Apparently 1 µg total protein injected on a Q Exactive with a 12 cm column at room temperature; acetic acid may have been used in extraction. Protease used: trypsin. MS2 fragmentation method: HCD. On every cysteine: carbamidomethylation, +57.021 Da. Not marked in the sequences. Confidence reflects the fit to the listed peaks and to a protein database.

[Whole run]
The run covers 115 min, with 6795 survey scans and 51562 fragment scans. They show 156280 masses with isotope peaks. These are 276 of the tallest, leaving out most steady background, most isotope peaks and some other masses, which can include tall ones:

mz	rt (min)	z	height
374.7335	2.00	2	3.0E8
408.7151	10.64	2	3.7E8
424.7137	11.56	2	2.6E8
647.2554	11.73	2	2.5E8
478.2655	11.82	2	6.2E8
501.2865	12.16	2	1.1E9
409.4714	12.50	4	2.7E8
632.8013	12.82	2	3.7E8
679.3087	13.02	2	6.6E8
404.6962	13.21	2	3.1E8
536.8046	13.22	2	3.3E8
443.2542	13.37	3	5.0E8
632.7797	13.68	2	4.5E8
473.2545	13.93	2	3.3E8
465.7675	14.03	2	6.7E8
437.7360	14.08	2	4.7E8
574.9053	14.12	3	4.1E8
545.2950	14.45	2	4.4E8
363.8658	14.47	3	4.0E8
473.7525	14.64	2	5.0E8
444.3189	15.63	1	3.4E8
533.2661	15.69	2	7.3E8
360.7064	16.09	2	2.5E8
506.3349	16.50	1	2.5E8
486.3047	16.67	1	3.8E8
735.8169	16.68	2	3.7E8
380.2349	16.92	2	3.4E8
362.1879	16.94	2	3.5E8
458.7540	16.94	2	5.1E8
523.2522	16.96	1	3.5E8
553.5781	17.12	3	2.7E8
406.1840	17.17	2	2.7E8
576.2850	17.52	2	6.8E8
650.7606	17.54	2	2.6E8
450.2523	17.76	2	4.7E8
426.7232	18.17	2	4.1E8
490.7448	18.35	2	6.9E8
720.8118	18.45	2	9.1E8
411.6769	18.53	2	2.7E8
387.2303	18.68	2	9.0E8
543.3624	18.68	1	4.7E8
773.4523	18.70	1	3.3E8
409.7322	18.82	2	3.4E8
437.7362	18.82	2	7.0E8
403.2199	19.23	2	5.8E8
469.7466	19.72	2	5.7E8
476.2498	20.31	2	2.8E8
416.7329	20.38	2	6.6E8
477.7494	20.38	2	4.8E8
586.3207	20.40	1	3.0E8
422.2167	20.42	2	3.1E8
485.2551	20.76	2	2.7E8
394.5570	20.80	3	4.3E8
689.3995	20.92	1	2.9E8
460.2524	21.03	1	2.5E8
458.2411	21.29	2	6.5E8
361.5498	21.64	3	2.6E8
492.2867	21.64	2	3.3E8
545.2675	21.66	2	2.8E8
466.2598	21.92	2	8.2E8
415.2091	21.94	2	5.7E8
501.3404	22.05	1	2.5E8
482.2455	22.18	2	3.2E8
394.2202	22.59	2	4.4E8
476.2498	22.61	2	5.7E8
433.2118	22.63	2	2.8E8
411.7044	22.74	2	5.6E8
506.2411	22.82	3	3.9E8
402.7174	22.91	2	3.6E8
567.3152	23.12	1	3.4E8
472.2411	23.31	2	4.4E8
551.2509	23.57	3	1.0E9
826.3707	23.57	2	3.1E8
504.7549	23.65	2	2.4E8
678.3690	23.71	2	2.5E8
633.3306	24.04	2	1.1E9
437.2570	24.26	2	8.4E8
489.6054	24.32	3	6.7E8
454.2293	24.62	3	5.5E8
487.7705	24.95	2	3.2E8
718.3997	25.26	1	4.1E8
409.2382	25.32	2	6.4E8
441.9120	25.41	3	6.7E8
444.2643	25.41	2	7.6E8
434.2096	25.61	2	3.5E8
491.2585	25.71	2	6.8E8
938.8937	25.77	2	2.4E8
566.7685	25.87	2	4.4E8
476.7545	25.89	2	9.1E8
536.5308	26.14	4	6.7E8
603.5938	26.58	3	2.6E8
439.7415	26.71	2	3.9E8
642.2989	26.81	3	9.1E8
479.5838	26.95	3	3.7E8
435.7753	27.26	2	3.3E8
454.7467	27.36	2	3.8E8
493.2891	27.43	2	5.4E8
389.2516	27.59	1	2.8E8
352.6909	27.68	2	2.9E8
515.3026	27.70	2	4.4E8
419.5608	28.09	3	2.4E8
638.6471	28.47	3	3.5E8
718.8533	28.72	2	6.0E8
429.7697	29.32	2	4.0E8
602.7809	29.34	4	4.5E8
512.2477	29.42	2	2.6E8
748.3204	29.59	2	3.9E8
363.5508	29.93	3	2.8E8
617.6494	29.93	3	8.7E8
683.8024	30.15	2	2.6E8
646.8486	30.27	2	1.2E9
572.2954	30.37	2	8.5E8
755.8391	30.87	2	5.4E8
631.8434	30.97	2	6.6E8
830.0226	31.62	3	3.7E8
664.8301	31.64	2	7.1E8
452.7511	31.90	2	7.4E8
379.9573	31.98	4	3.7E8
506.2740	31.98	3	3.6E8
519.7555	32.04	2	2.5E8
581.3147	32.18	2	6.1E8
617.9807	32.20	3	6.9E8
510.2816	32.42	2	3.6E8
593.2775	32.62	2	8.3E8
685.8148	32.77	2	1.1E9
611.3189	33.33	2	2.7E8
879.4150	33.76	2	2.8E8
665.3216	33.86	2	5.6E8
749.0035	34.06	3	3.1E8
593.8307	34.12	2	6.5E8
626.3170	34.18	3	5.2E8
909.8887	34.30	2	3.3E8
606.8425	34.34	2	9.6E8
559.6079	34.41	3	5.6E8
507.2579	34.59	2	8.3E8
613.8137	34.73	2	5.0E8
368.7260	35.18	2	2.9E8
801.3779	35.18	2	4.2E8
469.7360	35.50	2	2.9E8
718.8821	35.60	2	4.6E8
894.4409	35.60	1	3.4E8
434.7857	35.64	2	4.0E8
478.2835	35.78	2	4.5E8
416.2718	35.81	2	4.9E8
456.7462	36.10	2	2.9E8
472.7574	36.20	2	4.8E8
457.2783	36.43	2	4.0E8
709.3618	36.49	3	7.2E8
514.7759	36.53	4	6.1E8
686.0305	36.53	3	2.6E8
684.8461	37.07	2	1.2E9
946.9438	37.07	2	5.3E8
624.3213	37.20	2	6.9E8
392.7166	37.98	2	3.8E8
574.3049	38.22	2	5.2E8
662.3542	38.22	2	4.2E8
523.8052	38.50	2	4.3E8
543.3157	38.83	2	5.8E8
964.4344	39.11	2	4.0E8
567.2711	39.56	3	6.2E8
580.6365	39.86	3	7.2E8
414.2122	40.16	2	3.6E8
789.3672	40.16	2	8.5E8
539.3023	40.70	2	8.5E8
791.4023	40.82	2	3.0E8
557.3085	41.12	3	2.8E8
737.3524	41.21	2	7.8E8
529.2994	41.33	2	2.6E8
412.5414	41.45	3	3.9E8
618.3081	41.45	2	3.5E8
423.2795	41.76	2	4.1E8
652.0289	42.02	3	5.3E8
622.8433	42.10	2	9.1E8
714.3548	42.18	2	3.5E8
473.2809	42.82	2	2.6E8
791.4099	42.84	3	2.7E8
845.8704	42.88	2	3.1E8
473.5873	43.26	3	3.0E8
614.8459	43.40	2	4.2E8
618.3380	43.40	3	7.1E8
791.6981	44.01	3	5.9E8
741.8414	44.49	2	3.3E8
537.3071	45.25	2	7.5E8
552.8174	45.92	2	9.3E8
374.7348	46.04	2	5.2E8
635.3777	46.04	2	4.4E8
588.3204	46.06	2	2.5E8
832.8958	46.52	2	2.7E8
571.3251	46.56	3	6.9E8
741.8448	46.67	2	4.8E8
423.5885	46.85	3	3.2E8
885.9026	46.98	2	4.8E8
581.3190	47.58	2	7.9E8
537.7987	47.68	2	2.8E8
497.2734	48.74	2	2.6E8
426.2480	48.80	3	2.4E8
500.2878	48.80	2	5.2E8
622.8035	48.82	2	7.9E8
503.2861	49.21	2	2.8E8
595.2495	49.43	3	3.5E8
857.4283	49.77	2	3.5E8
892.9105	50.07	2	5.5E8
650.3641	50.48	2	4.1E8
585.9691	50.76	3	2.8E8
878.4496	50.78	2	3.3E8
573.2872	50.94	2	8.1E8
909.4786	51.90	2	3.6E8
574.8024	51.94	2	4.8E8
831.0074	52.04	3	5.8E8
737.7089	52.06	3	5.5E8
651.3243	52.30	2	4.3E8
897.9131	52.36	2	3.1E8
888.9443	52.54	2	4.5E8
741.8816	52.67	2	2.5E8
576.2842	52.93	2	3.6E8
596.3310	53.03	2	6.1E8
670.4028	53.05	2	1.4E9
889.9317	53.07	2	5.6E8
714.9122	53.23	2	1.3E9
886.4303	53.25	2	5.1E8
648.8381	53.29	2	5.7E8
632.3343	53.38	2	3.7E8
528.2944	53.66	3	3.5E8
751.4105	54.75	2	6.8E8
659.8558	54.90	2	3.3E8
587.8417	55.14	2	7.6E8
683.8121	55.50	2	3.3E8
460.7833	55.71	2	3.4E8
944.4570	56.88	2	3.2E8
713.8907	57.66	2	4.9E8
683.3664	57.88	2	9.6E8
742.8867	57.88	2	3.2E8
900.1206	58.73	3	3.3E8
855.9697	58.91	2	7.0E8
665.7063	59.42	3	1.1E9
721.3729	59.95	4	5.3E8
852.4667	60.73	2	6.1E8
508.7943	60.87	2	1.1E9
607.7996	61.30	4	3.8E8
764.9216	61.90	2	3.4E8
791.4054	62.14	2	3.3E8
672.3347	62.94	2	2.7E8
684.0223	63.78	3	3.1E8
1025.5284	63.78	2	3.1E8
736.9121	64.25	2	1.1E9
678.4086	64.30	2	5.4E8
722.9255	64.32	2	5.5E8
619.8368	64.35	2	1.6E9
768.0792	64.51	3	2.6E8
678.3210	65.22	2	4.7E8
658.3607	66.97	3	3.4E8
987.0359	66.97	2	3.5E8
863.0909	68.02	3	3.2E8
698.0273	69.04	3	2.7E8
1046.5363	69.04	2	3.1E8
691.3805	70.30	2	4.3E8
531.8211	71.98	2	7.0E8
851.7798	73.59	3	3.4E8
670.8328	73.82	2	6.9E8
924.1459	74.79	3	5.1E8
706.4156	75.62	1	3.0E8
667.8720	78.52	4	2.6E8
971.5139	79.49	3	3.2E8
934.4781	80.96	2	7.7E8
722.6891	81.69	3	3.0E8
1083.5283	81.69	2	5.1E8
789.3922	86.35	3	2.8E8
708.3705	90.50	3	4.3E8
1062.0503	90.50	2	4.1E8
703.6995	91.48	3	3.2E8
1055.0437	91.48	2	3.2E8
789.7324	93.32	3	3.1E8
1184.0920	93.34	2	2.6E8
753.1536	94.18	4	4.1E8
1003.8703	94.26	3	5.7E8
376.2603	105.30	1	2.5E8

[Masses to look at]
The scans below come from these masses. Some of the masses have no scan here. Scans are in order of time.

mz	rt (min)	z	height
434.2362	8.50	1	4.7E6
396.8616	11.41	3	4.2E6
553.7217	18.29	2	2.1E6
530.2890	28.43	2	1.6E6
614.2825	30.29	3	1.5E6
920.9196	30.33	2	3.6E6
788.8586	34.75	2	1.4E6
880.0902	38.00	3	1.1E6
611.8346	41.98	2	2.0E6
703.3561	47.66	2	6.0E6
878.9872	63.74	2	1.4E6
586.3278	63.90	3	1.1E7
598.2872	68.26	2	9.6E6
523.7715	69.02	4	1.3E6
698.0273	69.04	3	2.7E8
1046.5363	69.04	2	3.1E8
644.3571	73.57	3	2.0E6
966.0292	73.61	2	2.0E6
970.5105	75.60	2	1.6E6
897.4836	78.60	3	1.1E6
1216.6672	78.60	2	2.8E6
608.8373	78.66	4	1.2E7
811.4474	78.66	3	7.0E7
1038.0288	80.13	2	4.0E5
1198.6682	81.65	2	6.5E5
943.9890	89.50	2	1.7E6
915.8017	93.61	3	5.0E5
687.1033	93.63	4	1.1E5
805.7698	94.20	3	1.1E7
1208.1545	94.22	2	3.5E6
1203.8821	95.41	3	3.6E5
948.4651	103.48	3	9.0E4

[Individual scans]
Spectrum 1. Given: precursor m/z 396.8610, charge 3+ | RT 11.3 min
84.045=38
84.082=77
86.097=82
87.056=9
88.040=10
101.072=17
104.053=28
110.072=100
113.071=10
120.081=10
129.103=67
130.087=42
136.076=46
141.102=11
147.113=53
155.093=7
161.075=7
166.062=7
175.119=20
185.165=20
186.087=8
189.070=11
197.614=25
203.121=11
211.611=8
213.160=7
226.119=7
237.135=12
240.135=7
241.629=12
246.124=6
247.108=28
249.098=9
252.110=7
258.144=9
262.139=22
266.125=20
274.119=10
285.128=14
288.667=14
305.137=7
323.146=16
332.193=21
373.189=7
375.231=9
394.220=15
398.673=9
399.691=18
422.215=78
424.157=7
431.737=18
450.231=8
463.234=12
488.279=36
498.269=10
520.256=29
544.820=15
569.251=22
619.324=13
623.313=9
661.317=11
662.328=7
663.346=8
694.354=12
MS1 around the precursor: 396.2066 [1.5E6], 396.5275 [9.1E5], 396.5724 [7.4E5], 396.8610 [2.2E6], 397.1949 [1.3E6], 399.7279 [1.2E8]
Top candidate: QYVHNGDLDK (confidence 0.95)
Fragment assignments: [(147.11, "y1 +K"), (262.14, "y2 +D"), (661.32, "y6"), (399.69, "y7^2 +H"), (129.10, "y1-18"), (130.09, "y1-17"), (274.12, "b2-18"), (373.19, "b3-18"), (398.67, "b7-18^2"), (101.07, "a1"), (424.16, "internal-HNGD"), (84.05, "immonium Q-17"), (84.08, "immonium K-17"), (86.10, "immonium L/I"), (87.06, "immonium N"), (88.04, "immonium D"), (110.07, "immonium H"), (136.08, "immonium Y")]

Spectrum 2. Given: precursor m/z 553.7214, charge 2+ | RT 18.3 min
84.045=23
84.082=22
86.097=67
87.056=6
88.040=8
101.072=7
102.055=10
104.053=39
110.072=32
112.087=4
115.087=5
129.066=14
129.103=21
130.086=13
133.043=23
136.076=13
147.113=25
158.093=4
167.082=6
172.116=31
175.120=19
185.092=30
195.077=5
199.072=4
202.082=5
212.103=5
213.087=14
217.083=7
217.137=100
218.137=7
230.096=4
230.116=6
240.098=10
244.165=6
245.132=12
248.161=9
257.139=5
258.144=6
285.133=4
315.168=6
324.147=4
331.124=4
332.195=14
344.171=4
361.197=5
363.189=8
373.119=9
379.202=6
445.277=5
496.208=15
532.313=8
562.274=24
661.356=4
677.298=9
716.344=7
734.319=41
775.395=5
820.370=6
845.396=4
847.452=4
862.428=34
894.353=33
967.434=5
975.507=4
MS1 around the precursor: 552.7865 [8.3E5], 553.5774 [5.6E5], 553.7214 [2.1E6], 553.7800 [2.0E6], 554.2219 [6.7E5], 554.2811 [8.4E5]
Top candidate: DPCGDSNWR (confidence 0.99)
Fragment assignments: [(175.12, "y1 +R"), (361.20, "y2 +W"), (562.27, "y4 +SN"), (677.30, "y5 +D"), (734.32, "y6 +G"), (894.35, "y7 +C"), (496.21, "y8^2 +P"), (213.09, "b2 +DP"), (373.12, "b3 +C"), (158.09, "y1-17"), (344.17, "y2-17"), (195.08, "b2-18"), (88.04, "a1"), (185.09, "a2"), (87.06, "immonium N"), (112.09, "immonium R-17"), (133.04, "immonium C(cam)")]

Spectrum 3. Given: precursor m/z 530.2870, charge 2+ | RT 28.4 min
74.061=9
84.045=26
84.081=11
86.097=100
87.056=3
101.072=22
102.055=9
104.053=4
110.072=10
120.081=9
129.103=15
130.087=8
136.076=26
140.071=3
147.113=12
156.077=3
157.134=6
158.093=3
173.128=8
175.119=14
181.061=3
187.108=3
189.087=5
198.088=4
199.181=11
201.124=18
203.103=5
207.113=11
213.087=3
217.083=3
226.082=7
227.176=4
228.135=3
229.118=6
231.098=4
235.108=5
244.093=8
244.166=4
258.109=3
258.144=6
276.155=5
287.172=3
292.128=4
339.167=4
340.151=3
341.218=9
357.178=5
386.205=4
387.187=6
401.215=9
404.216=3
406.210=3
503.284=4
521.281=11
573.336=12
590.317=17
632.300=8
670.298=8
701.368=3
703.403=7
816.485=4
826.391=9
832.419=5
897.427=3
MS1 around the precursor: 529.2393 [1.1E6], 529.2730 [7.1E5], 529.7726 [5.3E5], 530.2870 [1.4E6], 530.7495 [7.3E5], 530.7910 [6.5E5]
Top candidate: QDLLSVQEK (confidence 0.99)
Fragment assignments: [(147.11, "y1 +K"), (276.16, "y2 +E"), (404.22, "y3 +Q"), (503.28, "y4 +V"), (590.32, "y5 +S"), (703.40, "y6 +L"), (816.49, "y7 +L"), (244.09, "b2 +QD"), (357.18, "b3 +L"), (129.10, "y1-18"), (130.09, "y1-17"), (258.14, "y2-18"), (386.21, "y3-18"), (387.19, "y3-17"), (226.08, "b2-18"), (339.17, "b3-18"), (340.15, "b3-17"), (101.07, "a1"), (521.28, "precursor-18^2"), (173.13, "internal-LS-28"), (187.11, "internal-SV"), (199.18, "internal-LL-28"), (201.12, "internal-LS"), (227.18, "internal-LL"), (228.14, "internal-VQ"), (229.12, "internal-DL"), (258.11, "internal-QE"), (84.05, "immonium E-18"), (84.08, "immonium K-17"), (86.10, "immonium L/I"), (102.06, "immonium E")]
Looks chimeric with: YAGVSTCFR, charge 2, m/z 530.75; its peaks: y1 175.12, b2 235.11, b3 292.13, y5 670.30, y7 826.39, y8 897.43

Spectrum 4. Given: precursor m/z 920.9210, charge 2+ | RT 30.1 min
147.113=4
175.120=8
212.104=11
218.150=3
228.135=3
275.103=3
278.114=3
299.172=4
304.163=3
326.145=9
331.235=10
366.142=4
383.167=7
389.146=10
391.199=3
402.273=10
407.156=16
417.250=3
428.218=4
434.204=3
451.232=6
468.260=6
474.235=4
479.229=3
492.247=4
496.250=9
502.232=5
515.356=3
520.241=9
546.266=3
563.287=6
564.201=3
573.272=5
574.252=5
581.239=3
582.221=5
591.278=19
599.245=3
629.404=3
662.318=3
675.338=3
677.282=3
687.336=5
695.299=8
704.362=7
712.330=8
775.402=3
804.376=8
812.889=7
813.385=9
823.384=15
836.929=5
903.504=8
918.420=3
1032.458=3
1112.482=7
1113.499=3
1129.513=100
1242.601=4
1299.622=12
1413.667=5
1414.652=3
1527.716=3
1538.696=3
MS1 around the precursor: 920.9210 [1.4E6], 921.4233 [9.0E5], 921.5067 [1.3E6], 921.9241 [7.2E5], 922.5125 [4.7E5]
Top candidate: TDPNNGLPNNEEELER (confidence 0.99)
Fragment assignments: [(175.12, "y1 +R"), (304.16, "y2 +E"), (417.25, "y3 +L"), (675.34, "y5 +EE"), (804.38, "y6 +E"), (918.42, "y7 +N"), (1032.46, "y8 +N"), (1129.51, "y9 +P"), (1242.60, "y10 +L"), (1299.62, "y11 +G"), (1413.67, "y12 +N"), (1527.72, "y13 +N"), (812.89, "y14^2 +P"), (599.25, "b6"), (712.33, "b7 +L"), (1112.48, "y9-17"), (581.24, "b6-18"), (582.22, "b6-17"), (695.30, "b7-17"), (212.10, "internal-PN"), (326.15, "internal-PNN"), (383.17, "internal-PNNG"), (496.25, "internal-PNNGL"), (813.39, "y14^2 iso1")]

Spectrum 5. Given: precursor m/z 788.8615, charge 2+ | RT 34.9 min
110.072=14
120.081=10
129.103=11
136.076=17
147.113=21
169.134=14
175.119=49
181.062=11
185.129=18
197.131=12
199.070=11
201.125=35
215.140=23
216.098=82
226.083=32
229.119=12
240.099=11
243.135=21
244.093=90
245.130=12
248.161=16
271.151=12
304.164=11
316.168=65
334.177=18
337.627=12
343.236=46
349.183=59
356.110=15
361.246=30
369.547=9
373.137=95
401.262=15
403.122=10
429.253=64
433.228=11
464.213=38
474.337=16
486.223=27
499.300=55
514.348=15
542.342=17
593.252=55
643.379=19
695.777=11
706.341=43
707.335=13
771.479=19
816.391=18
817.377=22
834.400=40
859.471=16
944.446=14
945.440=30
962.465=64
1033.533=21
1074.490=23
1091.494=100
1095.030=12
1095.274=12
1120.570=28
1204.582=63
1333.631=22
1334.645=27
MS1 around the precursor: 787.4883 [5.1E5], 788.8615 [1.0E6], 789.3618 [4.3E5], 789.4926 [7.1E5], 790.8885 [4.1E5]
Top candidate: NEELEQQIEDSSR (confidence 0.99)
Fragment assignments: [(175.12, "y1 +R"), (349.18, "y3 +SS"), (464.21, "y4 +D"), (593.25, "y5 +E"), (706.34, "y6 +I"), (834.40, "y7 +Q"), (962.47, "y8 +Q"), (1091.49, "y9 +E"), (1204.58, "y10 +L"), (1333.63, "y11 +E"), (244.09, "b2 +NE"), (373.14, "b3 +E"), (486.22, "b4 +L"), (816.39, "y7-18"), (817.38, "y7-17"), (944.45, "y8-18"), (945.44, "y8-17"), (1074.49, "y9-17"), (226.08, "b2-18"), (356.11, "b3-17"), (216.10, "a2"), (215.14, "internal-EL-28"), (243.14, "internal-EL"), (1334.65, "y11 iso1")]

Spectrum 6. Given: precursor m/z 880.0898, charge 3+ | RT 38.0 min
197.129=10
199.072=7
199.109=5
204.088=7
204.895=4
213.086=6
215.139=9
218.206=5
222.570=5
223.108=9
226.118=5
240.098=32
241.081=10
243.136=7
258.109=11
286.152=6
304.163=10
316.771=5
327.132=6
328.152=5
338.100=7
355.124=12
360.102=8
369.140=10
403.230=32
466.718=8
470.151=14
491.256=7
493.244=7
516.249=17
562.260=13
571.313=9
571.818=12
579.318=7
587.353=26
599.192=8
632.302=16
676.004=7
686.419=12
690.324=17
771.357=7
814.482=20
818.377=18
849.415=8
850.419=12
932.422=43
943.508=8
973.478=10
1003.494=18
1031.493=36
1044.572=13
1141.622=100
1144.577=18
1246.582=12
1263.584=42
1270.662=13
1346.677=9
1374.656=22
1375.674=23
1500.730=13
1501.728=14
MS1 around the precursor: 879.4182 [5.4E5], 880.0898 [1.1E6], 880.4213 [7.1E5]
Top candidate: RFEEQQNVLTEPSTEEQVNTMK at M+1 (confidence 0.90)
Fragment assignments: [(493.24, "y4"), (849.42, "y7 +EQV"), (1263.58, "y11"), (632.30, "y11^2"), (562.26, "b4"), (690.32, "b5 +Q"), (818.38, "b6 +Q"), (932.42, "b7 +N"), (466.72, "b7^2"), (1031.49, "b8 +V"), (516.25, "b8^2"), (1144.58, "b9 +L"), (1374.66, "b11 +TE"), (1246.58, "y11-17"), (771.36, "b13-17^2"), (1003.49, "a8"), (1346.68, "a11"), (328.15, "internal-TEP"), (850.42, "y7 iso1")]

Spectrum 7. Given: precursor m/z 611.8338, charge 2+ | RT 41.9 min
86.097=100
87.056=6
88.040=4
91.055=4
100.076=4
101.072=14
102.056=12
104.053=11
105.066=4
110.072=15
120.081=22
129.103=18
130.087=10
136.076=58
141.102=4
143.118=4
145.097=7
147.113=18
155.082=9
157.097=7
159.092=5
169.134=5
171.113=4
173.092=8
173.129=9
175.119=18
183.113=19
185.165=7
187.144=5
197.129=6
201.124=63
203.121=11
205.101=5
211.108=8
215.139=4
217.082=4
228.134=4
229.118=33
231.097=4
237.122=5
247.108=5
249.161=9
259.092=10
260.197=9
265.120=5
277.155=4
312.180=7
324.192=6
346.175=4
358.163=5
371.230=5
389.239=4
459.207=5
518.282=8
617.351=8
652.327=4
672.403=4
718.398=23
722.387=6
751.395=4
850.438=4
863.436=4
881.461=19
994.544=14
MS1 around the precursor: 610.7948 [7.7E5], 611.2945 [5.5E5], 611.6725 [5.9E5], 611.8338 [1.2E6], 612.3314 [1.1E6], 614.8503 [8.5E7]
Top candidate: EVLYTVEEIK (confidence 0.99)
Fragment assignments: [(147.11, "y1 +K"), (260.20, "y2 +I"), (389.24, "y3 +E"), (518.28, "y4 +E"), (617.35, "y5 +V"), (718.40, "y6 +T"), (881.46, "y7 +Y"), (994.54, "y8 +L"), (229.12, "b2 +EV"), (129.10, "y1-18"), (130.09, "y1-17"), (371.23, "y3-18"), (211.11, "b2-18"), (324.19, "b3-18"), (102.06, "a1"), (201.12, "a2"), (231.10, "internal-EE-28"), (237.12, "internal-YT-28"), (247.11, "internal-YT-18"), (249.16, "internal-LY-28"), (259.09, "internal-EE"), (265.12, "internal-YT"), (277.16, "internal-LY"), (358.16, "internal-VEE"), (459.21, "internal-TVEE"), (86.10, "immonium L/I"), (136.08, "immonium Y")]

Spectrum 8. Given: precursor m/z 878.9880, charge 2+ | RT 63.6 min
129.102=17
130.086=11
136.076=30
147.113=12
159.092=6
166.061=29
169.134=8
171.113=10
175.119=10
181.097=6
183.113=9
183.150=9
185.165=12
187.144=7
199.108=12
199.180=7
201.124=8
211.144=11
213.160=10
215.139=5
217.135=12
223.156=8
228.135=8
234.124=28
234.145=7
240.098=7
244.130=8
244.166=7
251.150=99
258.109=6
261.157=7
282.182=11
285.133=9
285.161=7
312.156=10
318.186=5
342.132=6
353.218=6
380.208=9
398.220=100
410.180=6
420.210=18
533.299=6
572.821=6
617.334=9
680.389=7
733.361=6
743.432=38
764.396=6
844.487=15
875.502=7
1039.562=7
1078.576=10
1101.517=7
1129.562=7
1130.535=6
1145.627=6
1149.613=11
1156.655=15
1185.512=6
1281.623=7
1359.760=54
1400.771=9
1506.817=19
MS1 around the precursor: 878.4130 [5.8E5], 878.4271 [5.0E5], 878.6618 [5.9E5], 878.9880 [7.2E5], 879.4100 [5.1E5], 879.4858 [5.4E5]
Top candidate: IHFPLAAYTPLISADK (confidence 0.99)
Fragment assignments: [(147.11, "y1 +K"), (420.21, "y4 +SAD"), (533.30, "y5 +I"), (743.43, "y7 +PL"), (844.49, "y8 +T"), (1078.58, "y10 +AY"), (1149.61, "y11 +A"), (1359.76, "y13 +PL"), (680.39, "y13^2"), (1506.82, "y14 +F"), (251.15, "b2 +IH"), (398.22, "b3 +F"), (129.10, "y1-18"), (130.09, "y1-17"), (244.13, "y2-18"), (380.21, "b3-18"), (223.16, "a2"), (171.11, "internal-TP-28"), (181.10, "internal-TP-18"), (183.11, "internal-IS-18"), (183.15, "internal-PL-28"), (199.11, "internal-TP"), (201.12, "internal-IS"), (211.14, "internal-PL"), (282.18, "internal-PLA"), (353.22, "internal-PLAA"), (617.33, "internal-PLAAYT"), (136.08, "immonium Y")]

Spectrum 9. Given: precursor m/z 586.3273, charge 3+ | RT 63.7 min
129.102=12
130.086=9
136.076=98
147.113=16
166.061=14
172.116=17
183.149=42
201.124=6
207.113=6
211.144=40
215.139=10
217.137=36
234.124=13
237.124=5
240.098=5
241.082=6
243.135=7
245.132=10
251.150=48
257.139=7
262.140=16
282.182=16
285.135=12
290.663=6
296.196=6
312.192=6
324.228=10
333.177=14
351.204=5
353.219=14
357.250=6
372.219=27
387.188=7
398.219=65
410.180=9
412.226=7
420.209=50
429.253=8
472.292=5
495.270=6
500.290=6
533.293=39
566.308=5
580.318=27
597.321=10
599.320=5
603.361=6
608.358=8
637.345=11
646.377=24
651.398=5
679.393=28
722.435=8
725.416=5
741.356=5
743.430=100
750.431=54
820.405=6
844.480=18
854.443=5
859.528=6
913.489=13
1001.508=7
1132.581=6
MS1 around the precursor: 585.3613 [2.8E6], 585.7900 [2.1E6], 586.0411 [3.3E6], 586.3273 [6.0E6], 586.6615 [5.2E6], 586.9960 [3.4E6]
The same neutral mass as scan 8, in a different charge state and at about the same time. Shared peaks include that scan's b2, b3, y1, y4, y5, y7 and y8.
Top candidate: IHFPLAAYTPLISADK (confidence 0.99)
Fragment assignments: [(147.11, "y1 +K"), (262.14, "y2 +D"), (333.18, "y3 +A"), (420.21, "y4 +S"), (533.29, "y5 +I"), (646.38, "y6 +L"), (743.43, "y7 +P"), (372.22, "y7^2"), (844.48, "y8 +T"), (251.15, "b2 +IH"), (398.22, "b3 +F"), (495.27, "b4 +P"), (608.36, "b5 +L"), (679.39, "b6 +A"), (750.43, "b7 +A"), (913.49, "b8 +Y"), (129.10, "y1-18"), (130.09, "y1-17"), (725.42, "y7-18"), (1132.58, "y11-17"), (566.31, "y11-18^2"), (651.40, "a6"), (722.44, "a7"), (580.32, "precursor-18^3"), (183.15, "internal-PL-28"), (201.12, "internal-IS"), (211.14, "internal-PL"), (257.14, "internal-HF-28"), (282.18, "internal-PLA"), (285.14, "internal-HF"), (312.19, "internal-TPL"), (324.23, "internal-PLI"), (353.22, "internal-PLAA"), (387.19, "internal-ISAD"), (429.25, "internal-FPLA"), (597.32, "internal-PLISAD"), (136.08, "immonium Y")]

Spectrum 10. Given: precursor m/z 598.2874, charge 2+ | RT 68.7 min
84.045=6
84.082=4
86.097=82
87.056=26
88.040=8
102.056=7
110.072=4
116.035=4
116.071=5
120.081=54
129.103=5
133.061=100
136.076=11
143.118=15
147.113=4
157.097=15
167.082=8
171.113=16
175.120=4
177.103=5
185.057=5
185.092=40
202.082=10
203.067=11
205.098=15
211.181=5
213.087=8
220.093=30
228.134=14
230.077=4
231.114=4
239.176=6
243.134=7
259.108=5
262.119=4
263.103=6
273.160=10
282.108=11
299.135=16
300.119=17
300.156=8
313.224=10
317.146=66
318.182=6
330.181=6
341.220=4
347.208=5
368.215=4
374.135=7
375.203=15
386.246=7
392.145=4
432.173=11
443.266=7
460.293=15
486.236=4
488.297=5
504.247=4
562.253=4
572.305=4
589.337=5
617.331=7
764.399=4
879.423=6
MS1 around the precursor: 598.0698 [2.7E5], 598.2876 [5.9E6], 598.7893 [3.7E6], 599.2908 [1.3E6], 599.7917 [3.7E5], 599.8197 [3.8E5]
Top candidate: FGLGLEFDPSN (confidence 0.99)
Fragment assignments: [(133.06, "y1 +N"), (220.09, "y2 +S"), (317.15, "y3 +P"), (432.17, "y4 +D"), (205.10, "b2 +FG"), (318.18, "b3 +L"), (375.20, "b4 +G"), (617.33, "b6 +LE"), (764.40, "b7 +F"), (879.42, "b8 +D"), (116.04, "y1-17"), (202.08, "y2-18"), (203.07, "y2-17"), (299.14, "y3-18"), (300.12, "y3-17"), (177.10, "a2"), (347.21, "a4"), (589.34, "a6"), (143.12, "internal-GL-28"), (157.10, "internal-PS-28"), (167.08, "internal-PS-18"), (171.11, "internal-GL"), (185.09, "internal-PS"), (213.09, "internal-DP"), (228.13, "internal-GLG"), (243.13, "internal-LE"), (263.10, "internal-FD"), (300.16, "internal-GLE"), (341.22, "internal-GLGL"), (374.14, "internal-EFD-18"), (392.15, "internal-EFD"), (84.05, "immonium E-18"), (86.10, "immonium L/I"), (87.06, "immonium N"), (88.04, "immonium D"), (102.06, "immonium E"), (120.08, "immonium F")]

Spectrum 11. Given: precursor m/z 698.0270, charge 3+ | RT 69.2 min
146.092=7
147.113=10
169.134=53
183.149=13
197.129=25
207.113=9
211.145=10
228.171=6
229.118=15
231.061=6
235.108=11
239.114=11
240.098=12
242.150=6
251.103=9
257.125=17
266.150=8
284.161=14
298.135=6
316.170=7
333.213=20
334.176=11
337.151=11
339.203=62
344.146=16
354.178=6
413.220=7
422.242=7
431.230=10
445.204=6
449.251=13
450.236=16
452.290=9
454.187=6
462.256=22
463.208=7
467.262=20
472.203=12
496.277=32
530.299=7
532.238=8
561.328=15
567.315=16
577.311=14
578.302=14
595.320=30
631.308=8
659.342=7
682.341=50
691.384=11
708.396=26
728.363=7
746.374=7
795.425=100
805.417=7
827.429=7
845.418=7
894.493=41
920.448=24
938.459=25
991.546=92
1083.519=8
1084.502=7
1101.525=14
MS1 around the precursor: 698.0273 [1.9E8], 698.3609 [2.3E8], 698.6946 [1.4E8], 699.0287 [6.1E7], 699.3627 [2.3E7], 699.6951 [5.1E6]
Top candidate: QQPLQLDDYPVSFVESVK (confidence 0.99)
Fragment assignments: [(147.11, "y1 +K"), (333.21, "y3 +SV"), (462.26, "y4 +E"), (561.33, "y5 +V"), (795.43, "y7 +SF"), (894.49, "y8 +V"), (991.55, "y9 +P"), (496.28, "y9^2"), (257.13, "b2 +QQ"), (354.18, "b3 +P"), (467.26, "b4 +L"), (595.32, "b5 +Q"), (938.46, "b8 +LDD"), (1101.53, "b9 +Y"), (228.17, "y2-18"), (239.11, "b2-18"), (240.10, "b2-17"), (337.15, "b3-17"), (449.25, "b4-18"), (450.24, "b4-17"), (577.31, "b5-18"), (691.38, "b6-17"), (805.42, "b7-18"), (920.45, "b8-18"), (1083.52, "b9-18"), (1084.50, "b9-17"), (169.13, "internal-PV-28"), (183.15, "internal-PL-28"), (197.13, "internal-PV"), (207.11, "internal-SF-28"), (211.15, "internal-PL"), (229.12, "internal-LD"), (231.06, "internal-DD"), (235.11, "internal-SF"), (242.15, "internal-LQ"), (266.15, "internal-PVS-18"), (284.16, "internal-PVS"), (334.18, "internal-VSF"), (339.20, "internal-QPL"), (344.15, "internal-LDD"), (431.23, "internal-PVSF"), (452.29, "internal-PLQL"), (472.20, "internal-QLDD"), (530.30, "internal-PVSFV"), (567.32, "internal-PLQLD"), (659.34, "internal-PVSFVE"), (682.34, "internal-PLQLDD")]

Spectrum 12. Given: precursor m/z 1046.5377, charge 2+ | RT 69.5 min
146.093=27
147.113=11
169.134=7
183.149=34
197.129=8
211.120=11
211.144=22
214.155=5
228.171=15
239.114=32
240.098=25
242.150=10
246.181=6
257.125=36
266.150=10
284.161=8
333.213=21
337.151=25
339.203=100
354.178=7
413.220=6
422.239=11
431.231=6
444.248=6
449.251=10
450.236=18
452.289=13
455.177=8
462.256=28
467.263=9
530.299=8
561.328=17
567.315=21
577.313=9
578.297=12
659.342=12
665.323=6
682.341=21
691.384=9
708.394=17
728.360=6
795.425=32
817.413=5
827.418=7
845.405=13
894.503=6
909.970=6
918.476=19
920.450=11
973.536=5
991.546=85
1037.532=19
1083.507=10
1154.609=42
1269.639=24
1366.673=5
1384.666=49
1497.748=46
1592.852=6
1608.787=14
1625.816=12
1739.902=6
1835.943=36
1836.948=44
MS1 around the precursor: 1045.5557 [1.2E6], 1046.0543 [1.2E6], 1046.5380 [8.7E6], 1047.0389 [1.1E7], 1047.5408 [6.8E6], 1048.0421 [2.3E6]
Same neutral mass as scan 11, at another charge and at about the same time. The peaks in common include that scan's b3, b4, y1, y3, y4, y5, y7 and y9.
Top candidate: QQPLQLDDYPVSFVESVK (confidence 0.99)
Fragment assignments: [(147.11, "y1 +K"), (246.18, "y2 +V"), (333.21, "y3 +S"), (462.26, "y4 +E"), (561.33, "y5 +V"), (795.43, "y7 +SF"), (991.55, "y9 +PV"), (1154.61, "y10 +Y"), (1269.64, "y11 +D"), (1497.75, "y13 +LD"), (1625.82, "y14 +Q"), (1835.94, "y16 +PL"), (918.48, "y16^2"), (257.13, "b2 +QQ"), (354.18, "b3 +P"), (467.26, "b4 +L"), (1384.67, "b12"), (228.17, "y2-18"), (444.25, "y4-18"), (973.54, "y9-18"), (1608.79, "y14-17"), (909.97, "y16-17^2"), (239.11, "b2-18"), (240.10, "b2-17"), (337.15, "b3-17"), (449.25, "b4-18"), (450.24, "b4-17"), (577.31, "b5-18"), (578.30, "b5-17"), (691.38, "b6-17"), (920.45, "b8-18"), (1083.51, "b9-18"), (1366.67, "b12-18"), (1037.53, "precursor-18^2"), (169.13, "internal-PV-28"), (183.15, "internal-PL-28"), (197.13, "internal-PV"), (211.14, "internal-PL"), (214.16, "internal-LQ-28"), (242.15, "internal-LQ"), (266.15, "internal-PVS-18"), (284.16, "internal-PVS"), (339.20, "internal-QPL"), (431.23, "internal-PVSF"), (452.29, "internal-PLQL"), (530.30, "internal-PVSFV"), (567.32, "internal-PLQLD"), (659.34, "internal-PVSFVE"), (682.34, "internal-PLQLDD"), (1836.95, "y16 iso1")]

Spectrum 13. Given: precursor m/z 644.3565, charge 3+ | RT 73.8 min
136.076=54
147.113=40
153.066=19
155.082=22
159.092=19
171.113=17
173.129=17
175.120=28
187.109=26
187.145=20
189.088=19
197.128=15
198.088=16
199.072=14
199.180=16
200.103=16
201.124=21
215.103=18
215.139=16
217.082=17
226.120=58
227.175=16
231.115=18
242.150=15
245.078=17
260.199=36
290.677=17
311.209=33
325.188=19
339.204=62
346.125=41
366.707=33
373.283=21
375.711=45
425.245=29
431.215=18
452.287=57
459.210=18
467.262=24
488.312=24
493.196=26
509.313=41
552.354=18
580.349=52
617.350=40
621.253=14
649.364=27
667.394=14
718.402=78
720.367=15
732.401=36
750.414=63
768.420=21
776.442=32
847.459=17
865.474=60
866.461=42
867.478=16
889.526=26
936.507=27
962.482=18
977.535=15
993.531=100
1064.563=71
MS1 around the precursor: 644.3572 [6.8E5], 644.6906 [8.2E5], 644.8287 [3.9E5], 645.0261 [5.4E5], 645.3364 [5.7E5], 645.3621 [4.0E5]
Top candidate: PGALIGASTVAGAFTEDIIK (confidence 0.99)
Fragment assignments: [(147.11, "y1 +K"), (260.20, "y2 +I"), (373.28, "y3 +I"), (187.15, "y3^2"), (488.31, "y4 +D"), (617.35, "y5 +E"), (718.40, "y6 +T"), (865.47, "y7 +F"), (936.51, "y8 +A"), (993.53, "y9 +G"), (1064.56, "y10 +A"), (155.08, "b2 +PG"), (226.12, "b3 +A"), (339.20, "b4 +L"), (452.29, "b5 +I"), (509.31, "b6 +G"), (580.35, "b7 +A"), (768.42, "b9 +ST"), (847.46, "y7-18"), (649.36, "b8-18"), (750.41, "b9-18"), (977.54, "b12-18"), (311.21, "a4"), (552.35, "a7"), (171.11, "internal-IG"), (173.13, "internal-TV-28"), (189.09, "internal-ST"), (199.18, "internal-LI-28"), (200.10, "internal-AGA"), (201.12, "internal-TV"), (217.08, "internal-ED-28"), (227.18, "internal-LI"), (242.15, "internal-GAL"), (245.08, "internal-ED"), (346.13, "internal-TED"), (459.21, "internal-TEDI"), (493.20, "internal-FTED")]

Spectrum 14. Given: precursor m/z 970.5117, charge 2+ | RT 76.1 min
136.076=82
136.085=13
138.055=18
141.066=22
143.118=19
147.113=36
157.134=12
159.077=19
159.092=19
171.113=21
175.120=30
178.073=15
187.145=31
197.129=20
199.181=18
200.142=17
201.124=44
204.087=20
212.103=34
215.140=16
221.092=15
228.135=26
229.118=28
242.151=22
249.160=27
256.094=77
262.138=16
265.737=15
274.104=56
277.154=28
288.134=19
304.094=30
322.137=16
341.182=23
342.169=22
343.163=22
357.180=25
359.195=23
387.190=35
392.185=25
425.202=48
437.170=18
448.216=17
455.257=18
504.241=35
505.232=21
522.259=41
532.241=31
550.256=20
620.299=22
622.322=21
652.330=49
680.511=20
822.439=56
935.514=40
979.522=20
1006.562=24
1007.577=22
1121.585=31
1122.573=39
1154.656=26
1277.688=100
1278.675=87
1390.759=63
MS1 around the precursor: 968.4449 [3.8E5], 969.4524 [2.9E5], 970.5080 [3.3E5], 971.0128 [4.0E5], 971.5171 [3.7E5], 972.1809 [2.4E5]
Top candidate: GTDLYLGVDALGLNIYDK (confidence 0.99)
Fragment assignments: [(147.11, "y1 +K"), (262.14, "y2 +D"), (425.20, "y3 +Y"), (652.33, "y5 +NI"), (822.44, "y7 +GL"), (935.51, "y8 +L"), (1006.56, "y9 +A"), (1121.59, "y10 +D"), (1277.69, "y12 +GV"), (1390.76, "y13 +L"), (159.08, "b2 +GT"), (274.10, "b3 +D"), (387.19, "b4 +L"), (550.26, "b5 +Y"), (141.07, "b2-18"), (256.09, "b3-18"), (532.24, "b5-18"), (359.20, "a4"), (522.26, "a5"), (143.12, "internal-LG-28"), (171.11, "internal-LG"), (200.14, "internal-LN-28"), (201.12, "internal-DL-28"), (228.14, "internal-LN"), (229.12, "internal-DL"), (242.15, "internal-ALG"), (249.16, "internal-LY-28"), (277.15, "internal-LY"), (343.16, "internal-GVDA"), (357.18, "internal-DALG"), (392.19, "internal-DLY"), (136.08, "immonium Y")]

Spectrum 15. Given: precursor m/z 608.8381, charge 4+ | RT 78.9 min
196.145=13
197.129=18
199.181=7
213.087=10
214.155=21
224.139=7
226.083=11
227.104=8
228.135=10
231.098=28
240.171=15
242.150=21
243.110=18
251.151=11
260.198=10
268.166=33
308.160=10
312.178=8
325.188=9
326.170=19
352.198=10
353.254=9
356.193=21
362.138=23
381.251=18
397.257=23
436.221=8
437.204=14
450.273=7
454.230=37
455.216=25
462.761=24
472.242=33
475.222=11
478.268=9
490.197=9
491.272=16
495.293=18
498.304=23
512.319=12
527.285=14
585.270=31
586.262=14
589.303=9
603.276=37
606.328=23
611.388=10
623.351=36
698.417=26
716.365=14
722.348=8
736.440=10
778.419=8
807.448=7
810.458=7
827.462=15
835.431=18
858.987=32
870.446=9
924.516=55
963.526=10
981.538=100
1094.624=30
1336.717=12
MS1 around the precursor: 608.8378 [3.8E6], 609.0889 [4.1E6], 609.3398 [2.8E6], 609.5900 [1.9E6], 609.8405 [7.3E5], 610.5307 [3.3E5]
Top candidate: QITEMLPGILNQLGPESLTHLK (confidence 0.99)
Fragment assignments: [(260.20, "y2 +LK"), (397.26, "y3 +H"), (498.30, "y4 +T"), (611.39, "y5 +L"), (698.42, "y6 +S"), (827.46, "y7 +E"), (924.52, "y8 +P"), (462.76, "y8^2"), (981.54, "y9 +G"), (491.27, "y9^2"), (1094.62, "y10 +L"), (1336.72, "y12 +NQ"), (810.46, "y15^2 +GIL"), (858.99, "y16^2 +P"), (242.15, "b2 +QI"), (472.24, "b4 +TE"), (603.28, "b5 +M"), (716.37, "b6 +L"), (870.45, "b8 +PG"), (963.53, "y9-18"), (224.14, "b2-18"), (325.19, "b3-18"), (326.17, "b3-17"), (454.23, "b4-18"), (455.22, "b4-17"), (585.27, "b5-18"), (214.16, "a2"), (213.09, "internal-TE-18"), (227.10, "internal-PE"), (228.14, "internal-LN"), (231.10, "internal-TE"), (243.11, "internal-NQ"), (251.15, "internal-HL"), (268.17, "internal-LPG"), (352.20, "internal-LTH"), (356.19, "internal-LNQ"), (362.14, "internal-TEM"), (381.25, "internal-LPGI"), (475.22, "internal-ITEM"), (495.29, "internal-PGILN"), (623.35, "internal-PGILNQ")]

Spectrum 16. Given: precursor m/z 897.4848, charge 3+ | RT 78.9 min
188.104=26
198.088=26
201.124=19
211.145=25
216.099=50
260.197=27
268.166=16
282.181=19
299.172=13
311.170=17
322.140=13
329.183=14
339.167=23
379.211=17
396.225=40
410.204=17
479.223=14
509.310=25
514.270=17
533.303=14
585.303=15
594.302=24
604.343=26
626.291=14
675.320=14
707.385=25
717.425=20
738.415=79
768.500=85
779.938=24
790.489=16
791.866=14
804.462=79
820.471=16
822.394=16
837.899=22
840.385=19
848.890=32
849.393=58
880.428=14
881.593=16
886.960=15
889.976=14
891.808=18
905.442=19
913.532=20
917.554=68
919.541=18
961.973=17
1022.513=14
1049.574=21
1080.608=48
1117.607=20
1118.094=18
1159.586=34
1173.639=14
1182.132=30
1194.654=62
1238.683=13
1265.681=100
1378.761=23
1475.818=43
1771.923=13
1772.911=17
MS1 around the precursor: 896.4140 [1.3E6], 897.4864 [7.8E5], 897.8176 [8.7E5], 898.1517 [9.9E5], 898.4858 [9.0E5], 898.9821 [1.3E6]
Top candidate: NTIQHILVHMENEDILPLGQILK with a sodium ion in place of a proton (+21.982 Da); the site is not settled (confidence 0.90)
Fragment assignments: [(260.20, "y2 +LK"), (768.50, "y7"), (881.59, "y8 +L"), (1771.92, "y15"), (1117.61, "y19^2"), (216.10, "b2 +NT"), (329.18, "b3 +I"), (594.30, "b5 +QH"), (707.39, "b6 +I"), (820.47, "b7 +L"), (919.54, "b8 +V"), (848.89, "b14^2"), (905.44, "b15^2 +I"), (961.97, "b16^2 +L"), (1159.59, "b20^2"), (198.09, "b2-18"), (311.17, "b3-18"), (840.39, "b14-17^2"), (188.10, "a2"), (891.81, "precursor-17^3"), (268.17, "internal-PLG"), (299.17, "internal-LGQ"), (379.21, "internal-IQH"), (396.23, "internal-PLGQ"), (509.31, "internal-PLGQI"), (849.39, "b14^2 iso1")]

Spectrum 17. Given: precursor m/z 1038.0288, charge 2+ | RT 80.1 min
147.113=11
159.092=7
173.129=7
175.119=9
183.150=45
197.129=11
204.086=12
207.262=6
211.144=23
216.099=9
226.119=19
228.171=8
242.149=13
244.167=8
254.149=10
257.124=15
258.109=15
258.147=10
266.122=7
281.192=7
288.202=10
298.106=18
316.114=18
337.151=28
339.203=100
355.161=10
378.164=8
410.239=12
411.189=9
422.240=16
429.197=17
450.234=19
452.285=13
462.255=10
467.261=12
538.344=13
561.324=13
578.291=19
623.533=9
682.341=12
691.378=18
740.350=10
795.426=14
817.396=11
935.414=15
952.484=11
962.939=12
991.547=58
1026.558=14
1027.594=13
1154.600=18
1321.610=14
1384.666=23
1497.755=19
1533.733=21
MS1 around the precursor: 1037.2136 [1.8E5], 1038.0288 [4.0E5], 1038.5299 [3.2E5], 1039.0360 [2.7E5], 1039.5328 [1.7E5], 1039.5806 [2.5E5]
Relative to scan 11, the neutral mass is about 17.02 Da lighter. Recurring here: that scan's y1, y4, y5, y7 and y9. Moved by the same mass: scan 11's b4 to 450.23, b5 to 578.29.
Top candidate: (-17.03)-QQPLQLDDYPVSFVESVK (confidence 0.90)
Fragment assignments: [(147.11, "y1 +K"), (462.26, "y4 +ESV"), (561.32, "y5 +V"), (795.43, "y7 +SF"), (991.55, "y9 +PV"), (1154.60, "y10 +Y"), (1384.67, "y12 +DD"), (1497.76, "y13 +L"), (337.15, "b3 +(-17.03)-QQP"), (450.23, "b4 +L"), (578.29, "b5 +Q"), (691.38, "b6 +L"), (228.17, "y2-18"), (422.24, "a4"), (339.20, "internal-QPL"), (452.29, "internal-PLQL"), (467.26, "internal-QPLQ"), (682.34, "internal-PLQLDD")]

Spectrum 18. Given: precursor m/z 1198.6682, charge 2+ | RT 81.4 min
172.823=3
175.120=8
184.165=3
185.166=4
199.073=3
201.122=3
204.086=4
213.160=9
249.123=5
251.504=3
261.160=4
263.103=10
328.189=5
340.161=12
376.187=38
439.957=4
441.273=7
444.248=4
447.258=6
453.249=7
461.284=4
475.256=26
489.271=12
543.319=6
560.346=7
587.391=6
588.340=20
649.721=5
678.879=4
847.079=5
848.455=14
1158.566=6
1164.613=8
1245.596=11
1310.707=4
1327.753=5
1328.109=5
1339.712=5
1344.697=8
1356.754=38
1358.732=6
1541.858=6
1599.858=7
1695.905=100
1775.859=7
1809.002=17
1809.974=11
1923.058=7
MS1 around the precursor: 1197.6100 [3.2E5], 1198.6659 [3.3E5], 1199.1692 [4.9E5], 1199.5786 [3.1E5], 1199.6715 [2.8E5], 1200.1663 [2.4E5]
Top candidate: FDIVILPGGQPGSNTLAESLLVR (confidence 0.90)
Fragment assignments: [(175.12, "y1 +R"), (587.39, "y5"), (1356.75, "y13"), (678.88, "y13^2"), (1695.91, "y17"), (848.46, "y17^2"), (1809.00, "y18 +L"), (263.10, "b2 +FD"), (376.19, "b3 +I"), (475.26, "b4 +V"), (588.34, "b5 +I"), (1339.71, "y13-17"), (447.26, "a4"), (560.35, "a5"), (185.17, "internal-IV-28"), (201.12, "internal-SL"), (213.16, "internal-IV"), (328.19, "internal-DIV"), (340.16, "internal-PGGQ"), (441.27, "internal-DIVI")]

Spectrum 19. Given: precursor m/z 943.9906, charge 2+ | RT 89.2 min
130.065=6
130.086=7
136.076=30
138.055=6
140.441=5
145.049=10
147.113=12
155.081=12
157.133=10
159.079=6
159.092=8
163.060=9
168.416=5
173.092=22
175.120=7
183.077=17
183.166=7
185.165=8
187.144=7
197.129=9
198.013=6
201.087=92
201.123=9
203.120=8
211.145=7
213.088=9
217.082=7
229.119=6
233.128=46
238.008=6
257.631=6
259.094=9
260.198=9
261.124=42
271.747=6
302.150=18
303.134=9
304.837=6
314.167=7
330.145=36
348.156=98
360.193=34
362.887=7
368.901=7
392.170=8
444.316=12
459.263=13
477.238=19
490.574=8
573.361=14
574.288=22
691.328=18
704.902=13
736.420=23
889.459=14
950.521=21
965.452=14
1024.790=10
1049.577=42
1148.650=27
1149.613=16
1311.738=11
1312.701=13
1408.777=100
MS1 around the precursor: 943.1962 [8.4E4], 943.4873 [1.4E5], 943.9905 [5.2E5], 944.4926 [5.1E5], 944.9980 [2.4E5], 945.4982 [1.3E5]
Top candidate: EAFMPYVVDVYELAIK (confidence 0.99)
Fragment assignments: [(147.11, "y1 +K"), (260.20, "y2 +I"), (444.32, "y4 +LA"), (573.36, "y5 +E"), (736.42, "y6 +Y"), (950.52, "y8 +DV"), (1049.58, "y9 +V"), (1148.65, "y10 +V"), (1311.74, "y11 +Y"), (1408.78, "y12 +P"), (704.90, "y12^2"), (201.09, "b2 +EA"), (348.16, "b3 +F"), (130.09, "y1-17"), (183.08, "b2-18"), (330.15, "b3-18"), (173.09, "a2"), (233.13, "internal-PY-28"), (261.12, "internal-PY"), (360.19, "internal-PYV"), (459.26, "internal-PYVV"), (477.24, "internal-YVVD"), (574.29, "internal-PYVVD"), (136.08, "immonium Y")]

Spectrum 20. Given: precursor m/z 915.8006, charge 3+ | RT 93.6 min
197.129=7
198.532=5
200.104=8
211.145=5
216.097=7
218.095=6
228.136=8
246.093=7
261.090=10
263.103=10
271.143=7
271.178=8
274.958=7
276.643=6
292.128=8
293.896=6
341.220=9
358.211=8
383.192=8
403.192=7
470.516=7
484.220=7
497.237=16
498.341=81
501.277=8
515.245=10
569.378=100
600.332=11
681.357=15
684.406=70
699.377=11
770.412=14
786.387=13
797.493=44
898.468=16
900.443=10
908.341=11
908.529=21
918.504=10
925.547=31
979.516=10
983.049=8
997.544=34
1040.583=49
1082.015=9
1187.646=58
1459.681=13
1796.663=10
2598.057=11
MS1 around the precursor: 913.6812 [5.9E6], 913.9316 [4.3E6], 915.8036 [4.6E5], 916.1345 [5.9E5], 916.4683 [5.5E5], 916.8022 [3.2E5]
Top candidate: AGIGSEIAAQVMESDVFDQLDAPLLR (confidence 0.99)
Fragment assignments: [(498.34, "y4"), (569.38, "y5 +A"), (684.41, "y6 +D"), (797.49, "y7 +L"), (925.55, "y8 +Q"), (1040.58, "y9 +D"), (1187.65, "y10 +F"), (515.25, "b6"), (699.38, "b8 +IA"), (770.41, "b9 +A"), (898.47, "b10 +Q"), (997.54, "b11 +V"), (1459.68, "b15"), (271.18, "y2-17"), (908.53, "y8-17"), (497.24, "b6-18"), (681.36, "b8-18"), (979.52, "b11-18"), (200.10, "internal-AQ"), (211.15, "internal-PL"), (228.14, "internal-QV"), (261.09, "internal-ME"), (263.10, "internal-FD"), (271.14, "internal-AAQ")]

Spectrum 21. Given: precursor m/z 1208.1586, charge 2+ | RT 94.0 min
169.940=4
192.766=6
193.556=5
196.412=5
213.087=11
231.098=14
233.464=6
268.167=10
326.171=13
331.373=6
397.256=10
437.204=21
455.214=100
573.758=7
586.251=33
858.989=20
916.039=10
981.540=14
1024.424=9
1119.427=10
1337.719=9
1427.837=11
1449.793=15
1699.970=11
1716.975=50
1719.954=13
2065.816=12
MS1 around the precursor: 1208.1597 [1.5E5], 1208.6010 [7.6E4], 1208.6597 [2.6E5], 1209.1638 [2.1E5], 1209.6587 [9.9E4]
Relative to scan 15, the neutral mass is about 17.02 Da lighter. Shared peaks include that scan's y3, y9 and y16^2. Shifted by that mass: scan 15's b4 to 455.21, b5 to 586.25.
Top candidate: (-17.03)-QITEMLPGILNQLGPESLTHLK (confidence 0.90)
Fragment assignments: [(397.26, "y3 +HLK"), (981.54, "y9"), (1449.79, "y13"), (1716.98, "y16 +PGI"), (858.99, "y16^2"), (326.17, "b3 +(-17.03)-QIT"), (455.21, "b4 +E"), (586.25, "b5 +M"), (437.20, "b4-18"), (213.09, "internal-TE-18"), (231.10, "internal-TE"), (268.17, "internal-LPG")]

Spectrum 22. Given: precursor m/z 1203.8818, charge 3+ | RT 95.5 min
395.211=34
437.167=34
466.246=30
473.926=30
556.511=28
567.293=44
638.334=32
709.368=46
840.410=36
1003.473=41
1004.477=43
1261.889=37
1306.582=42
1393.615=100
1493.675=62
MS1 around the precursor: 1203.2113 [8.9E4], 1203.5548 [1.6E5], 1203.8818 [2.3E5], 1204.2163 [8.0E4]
Top candidate: DGYTDFDDAGQVLTYNLQVVSSTDYMAATAGYR at M+2 (confidence 0.80) / DGYTDFDDAGQVLTYN(+0.98)LQVVSSTDYMAATAGYR at M+1 (confidence 0.05)
A deamidated peptide is hard to tell from a heavier isotope of the unmodified one.
Fragment assignments for the first candidate: [(466.25, "y4"), (567.29, "y5 +T"), (638.33, "y6 +A"), (709.37, "y7 +A"), (840.41, "y8 +M"), (1003.47, "y9 +Y"), (1306.58, "y12 +STD"), (1393.62, "y13 +S"), (437.17, "b4"), (1004.48, "y9 iso1")]

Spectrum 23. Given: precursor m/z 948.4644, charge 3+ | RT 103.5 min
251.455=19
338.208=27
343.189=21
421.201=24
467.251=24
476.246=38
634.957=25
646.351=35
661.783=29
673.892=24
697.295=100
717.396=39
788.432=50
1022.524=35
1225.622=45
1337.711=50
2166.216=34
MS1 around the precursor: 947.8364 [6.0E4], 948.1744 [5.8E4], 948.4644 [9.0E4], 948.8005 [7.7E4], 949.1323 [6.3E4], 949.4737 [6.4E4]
Top candidate: YPWTSEQNMANAILTTYAAAVAEATR (confidence 0.60)
Fragment assignments: [(476.25, "y4"), (646.35, "y6 +VA"), (717.40, "y7 +A"), (788.43, "y8 +A"), (1022.52, "y10 +YA"), (1337.71, "y13 +LTT")]

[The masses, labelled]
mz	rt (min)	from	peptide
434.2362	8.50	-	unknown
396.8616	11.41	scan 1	QYVHNGDLDK
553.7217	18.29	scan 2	DPCGDSNWR
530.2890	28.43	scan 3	QDLLSVQEK
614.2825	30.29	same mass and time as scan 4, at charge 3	TDPNNGLPNNEEELER
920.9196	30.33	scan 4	TDPNNGLPNNEEELER
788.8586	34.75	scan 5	NEELEQQIEDSSR
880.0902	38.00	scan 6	RFEEQQNVLTEPSTEEQVNTMK at M+1
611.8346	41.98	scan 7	EVLYTVEEIK
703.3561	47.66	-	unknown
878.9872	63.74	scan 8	IHFPLAAYTPLISADK
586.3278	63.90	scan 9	IHFPLAAYTPLISADK
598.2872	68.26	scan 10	FGLGLEFDPSN
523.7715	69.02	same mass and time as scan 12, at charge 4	QQPLQLDDYPVSFVESVK
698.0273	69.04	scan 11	QQPLQLDDYPVSFVESVK
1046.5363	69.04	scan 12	QQPLQLDDYPVSFVESVK
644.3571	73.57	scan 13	PGALIGASTVAGAFTEDIIK
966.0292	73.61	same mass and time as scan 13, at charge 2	PGALIGASTVAGAFTEDIIK
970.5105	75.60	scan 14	GTDLYLGVDALGLNIYDK
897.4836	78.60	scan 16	NTIQHILVHMENEDILPLGQILK plus a sodium ion in place of a proton (+21.982 Da), site not determined
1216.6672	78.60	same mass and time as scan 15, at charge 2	QITEMLPGILNQLGPESLTHLK
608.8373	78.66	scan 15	QITEMLPGILNQLGPESLTHLK
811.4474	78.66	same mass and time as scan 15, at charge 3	QITEMLPGILNQLGPESLTHLK
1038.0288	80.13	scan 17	(-17.03)-QQPLQLDDYPVSFVESVK
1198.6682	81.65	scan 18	FDIVILPGGQPGSNTLAESLLVR
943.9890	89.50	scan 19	EAFMPYVVDVYELAIK
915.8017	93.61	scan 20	AGIGSEIAAQVMESDVFDQLDAPLLR
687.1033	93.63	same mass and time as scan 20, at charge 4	AGIGSEIAAQVMESDVFDQLDAPLLR
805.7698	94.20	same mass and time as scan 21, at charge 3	(-17.03)-QITEMLPGILNQLGPESLTHLK
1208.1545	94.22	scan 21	(-17.03)-QITEMLPGILNQLGPESLTHLK
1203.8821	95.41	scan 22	DGYTDFDDAGQVLTYNLQVVSSTDYMAATAGYR at M+2 (uncertain)
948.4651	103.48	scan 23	YPWTSEQNMANAILTTYAAAVAEATR (uncertain)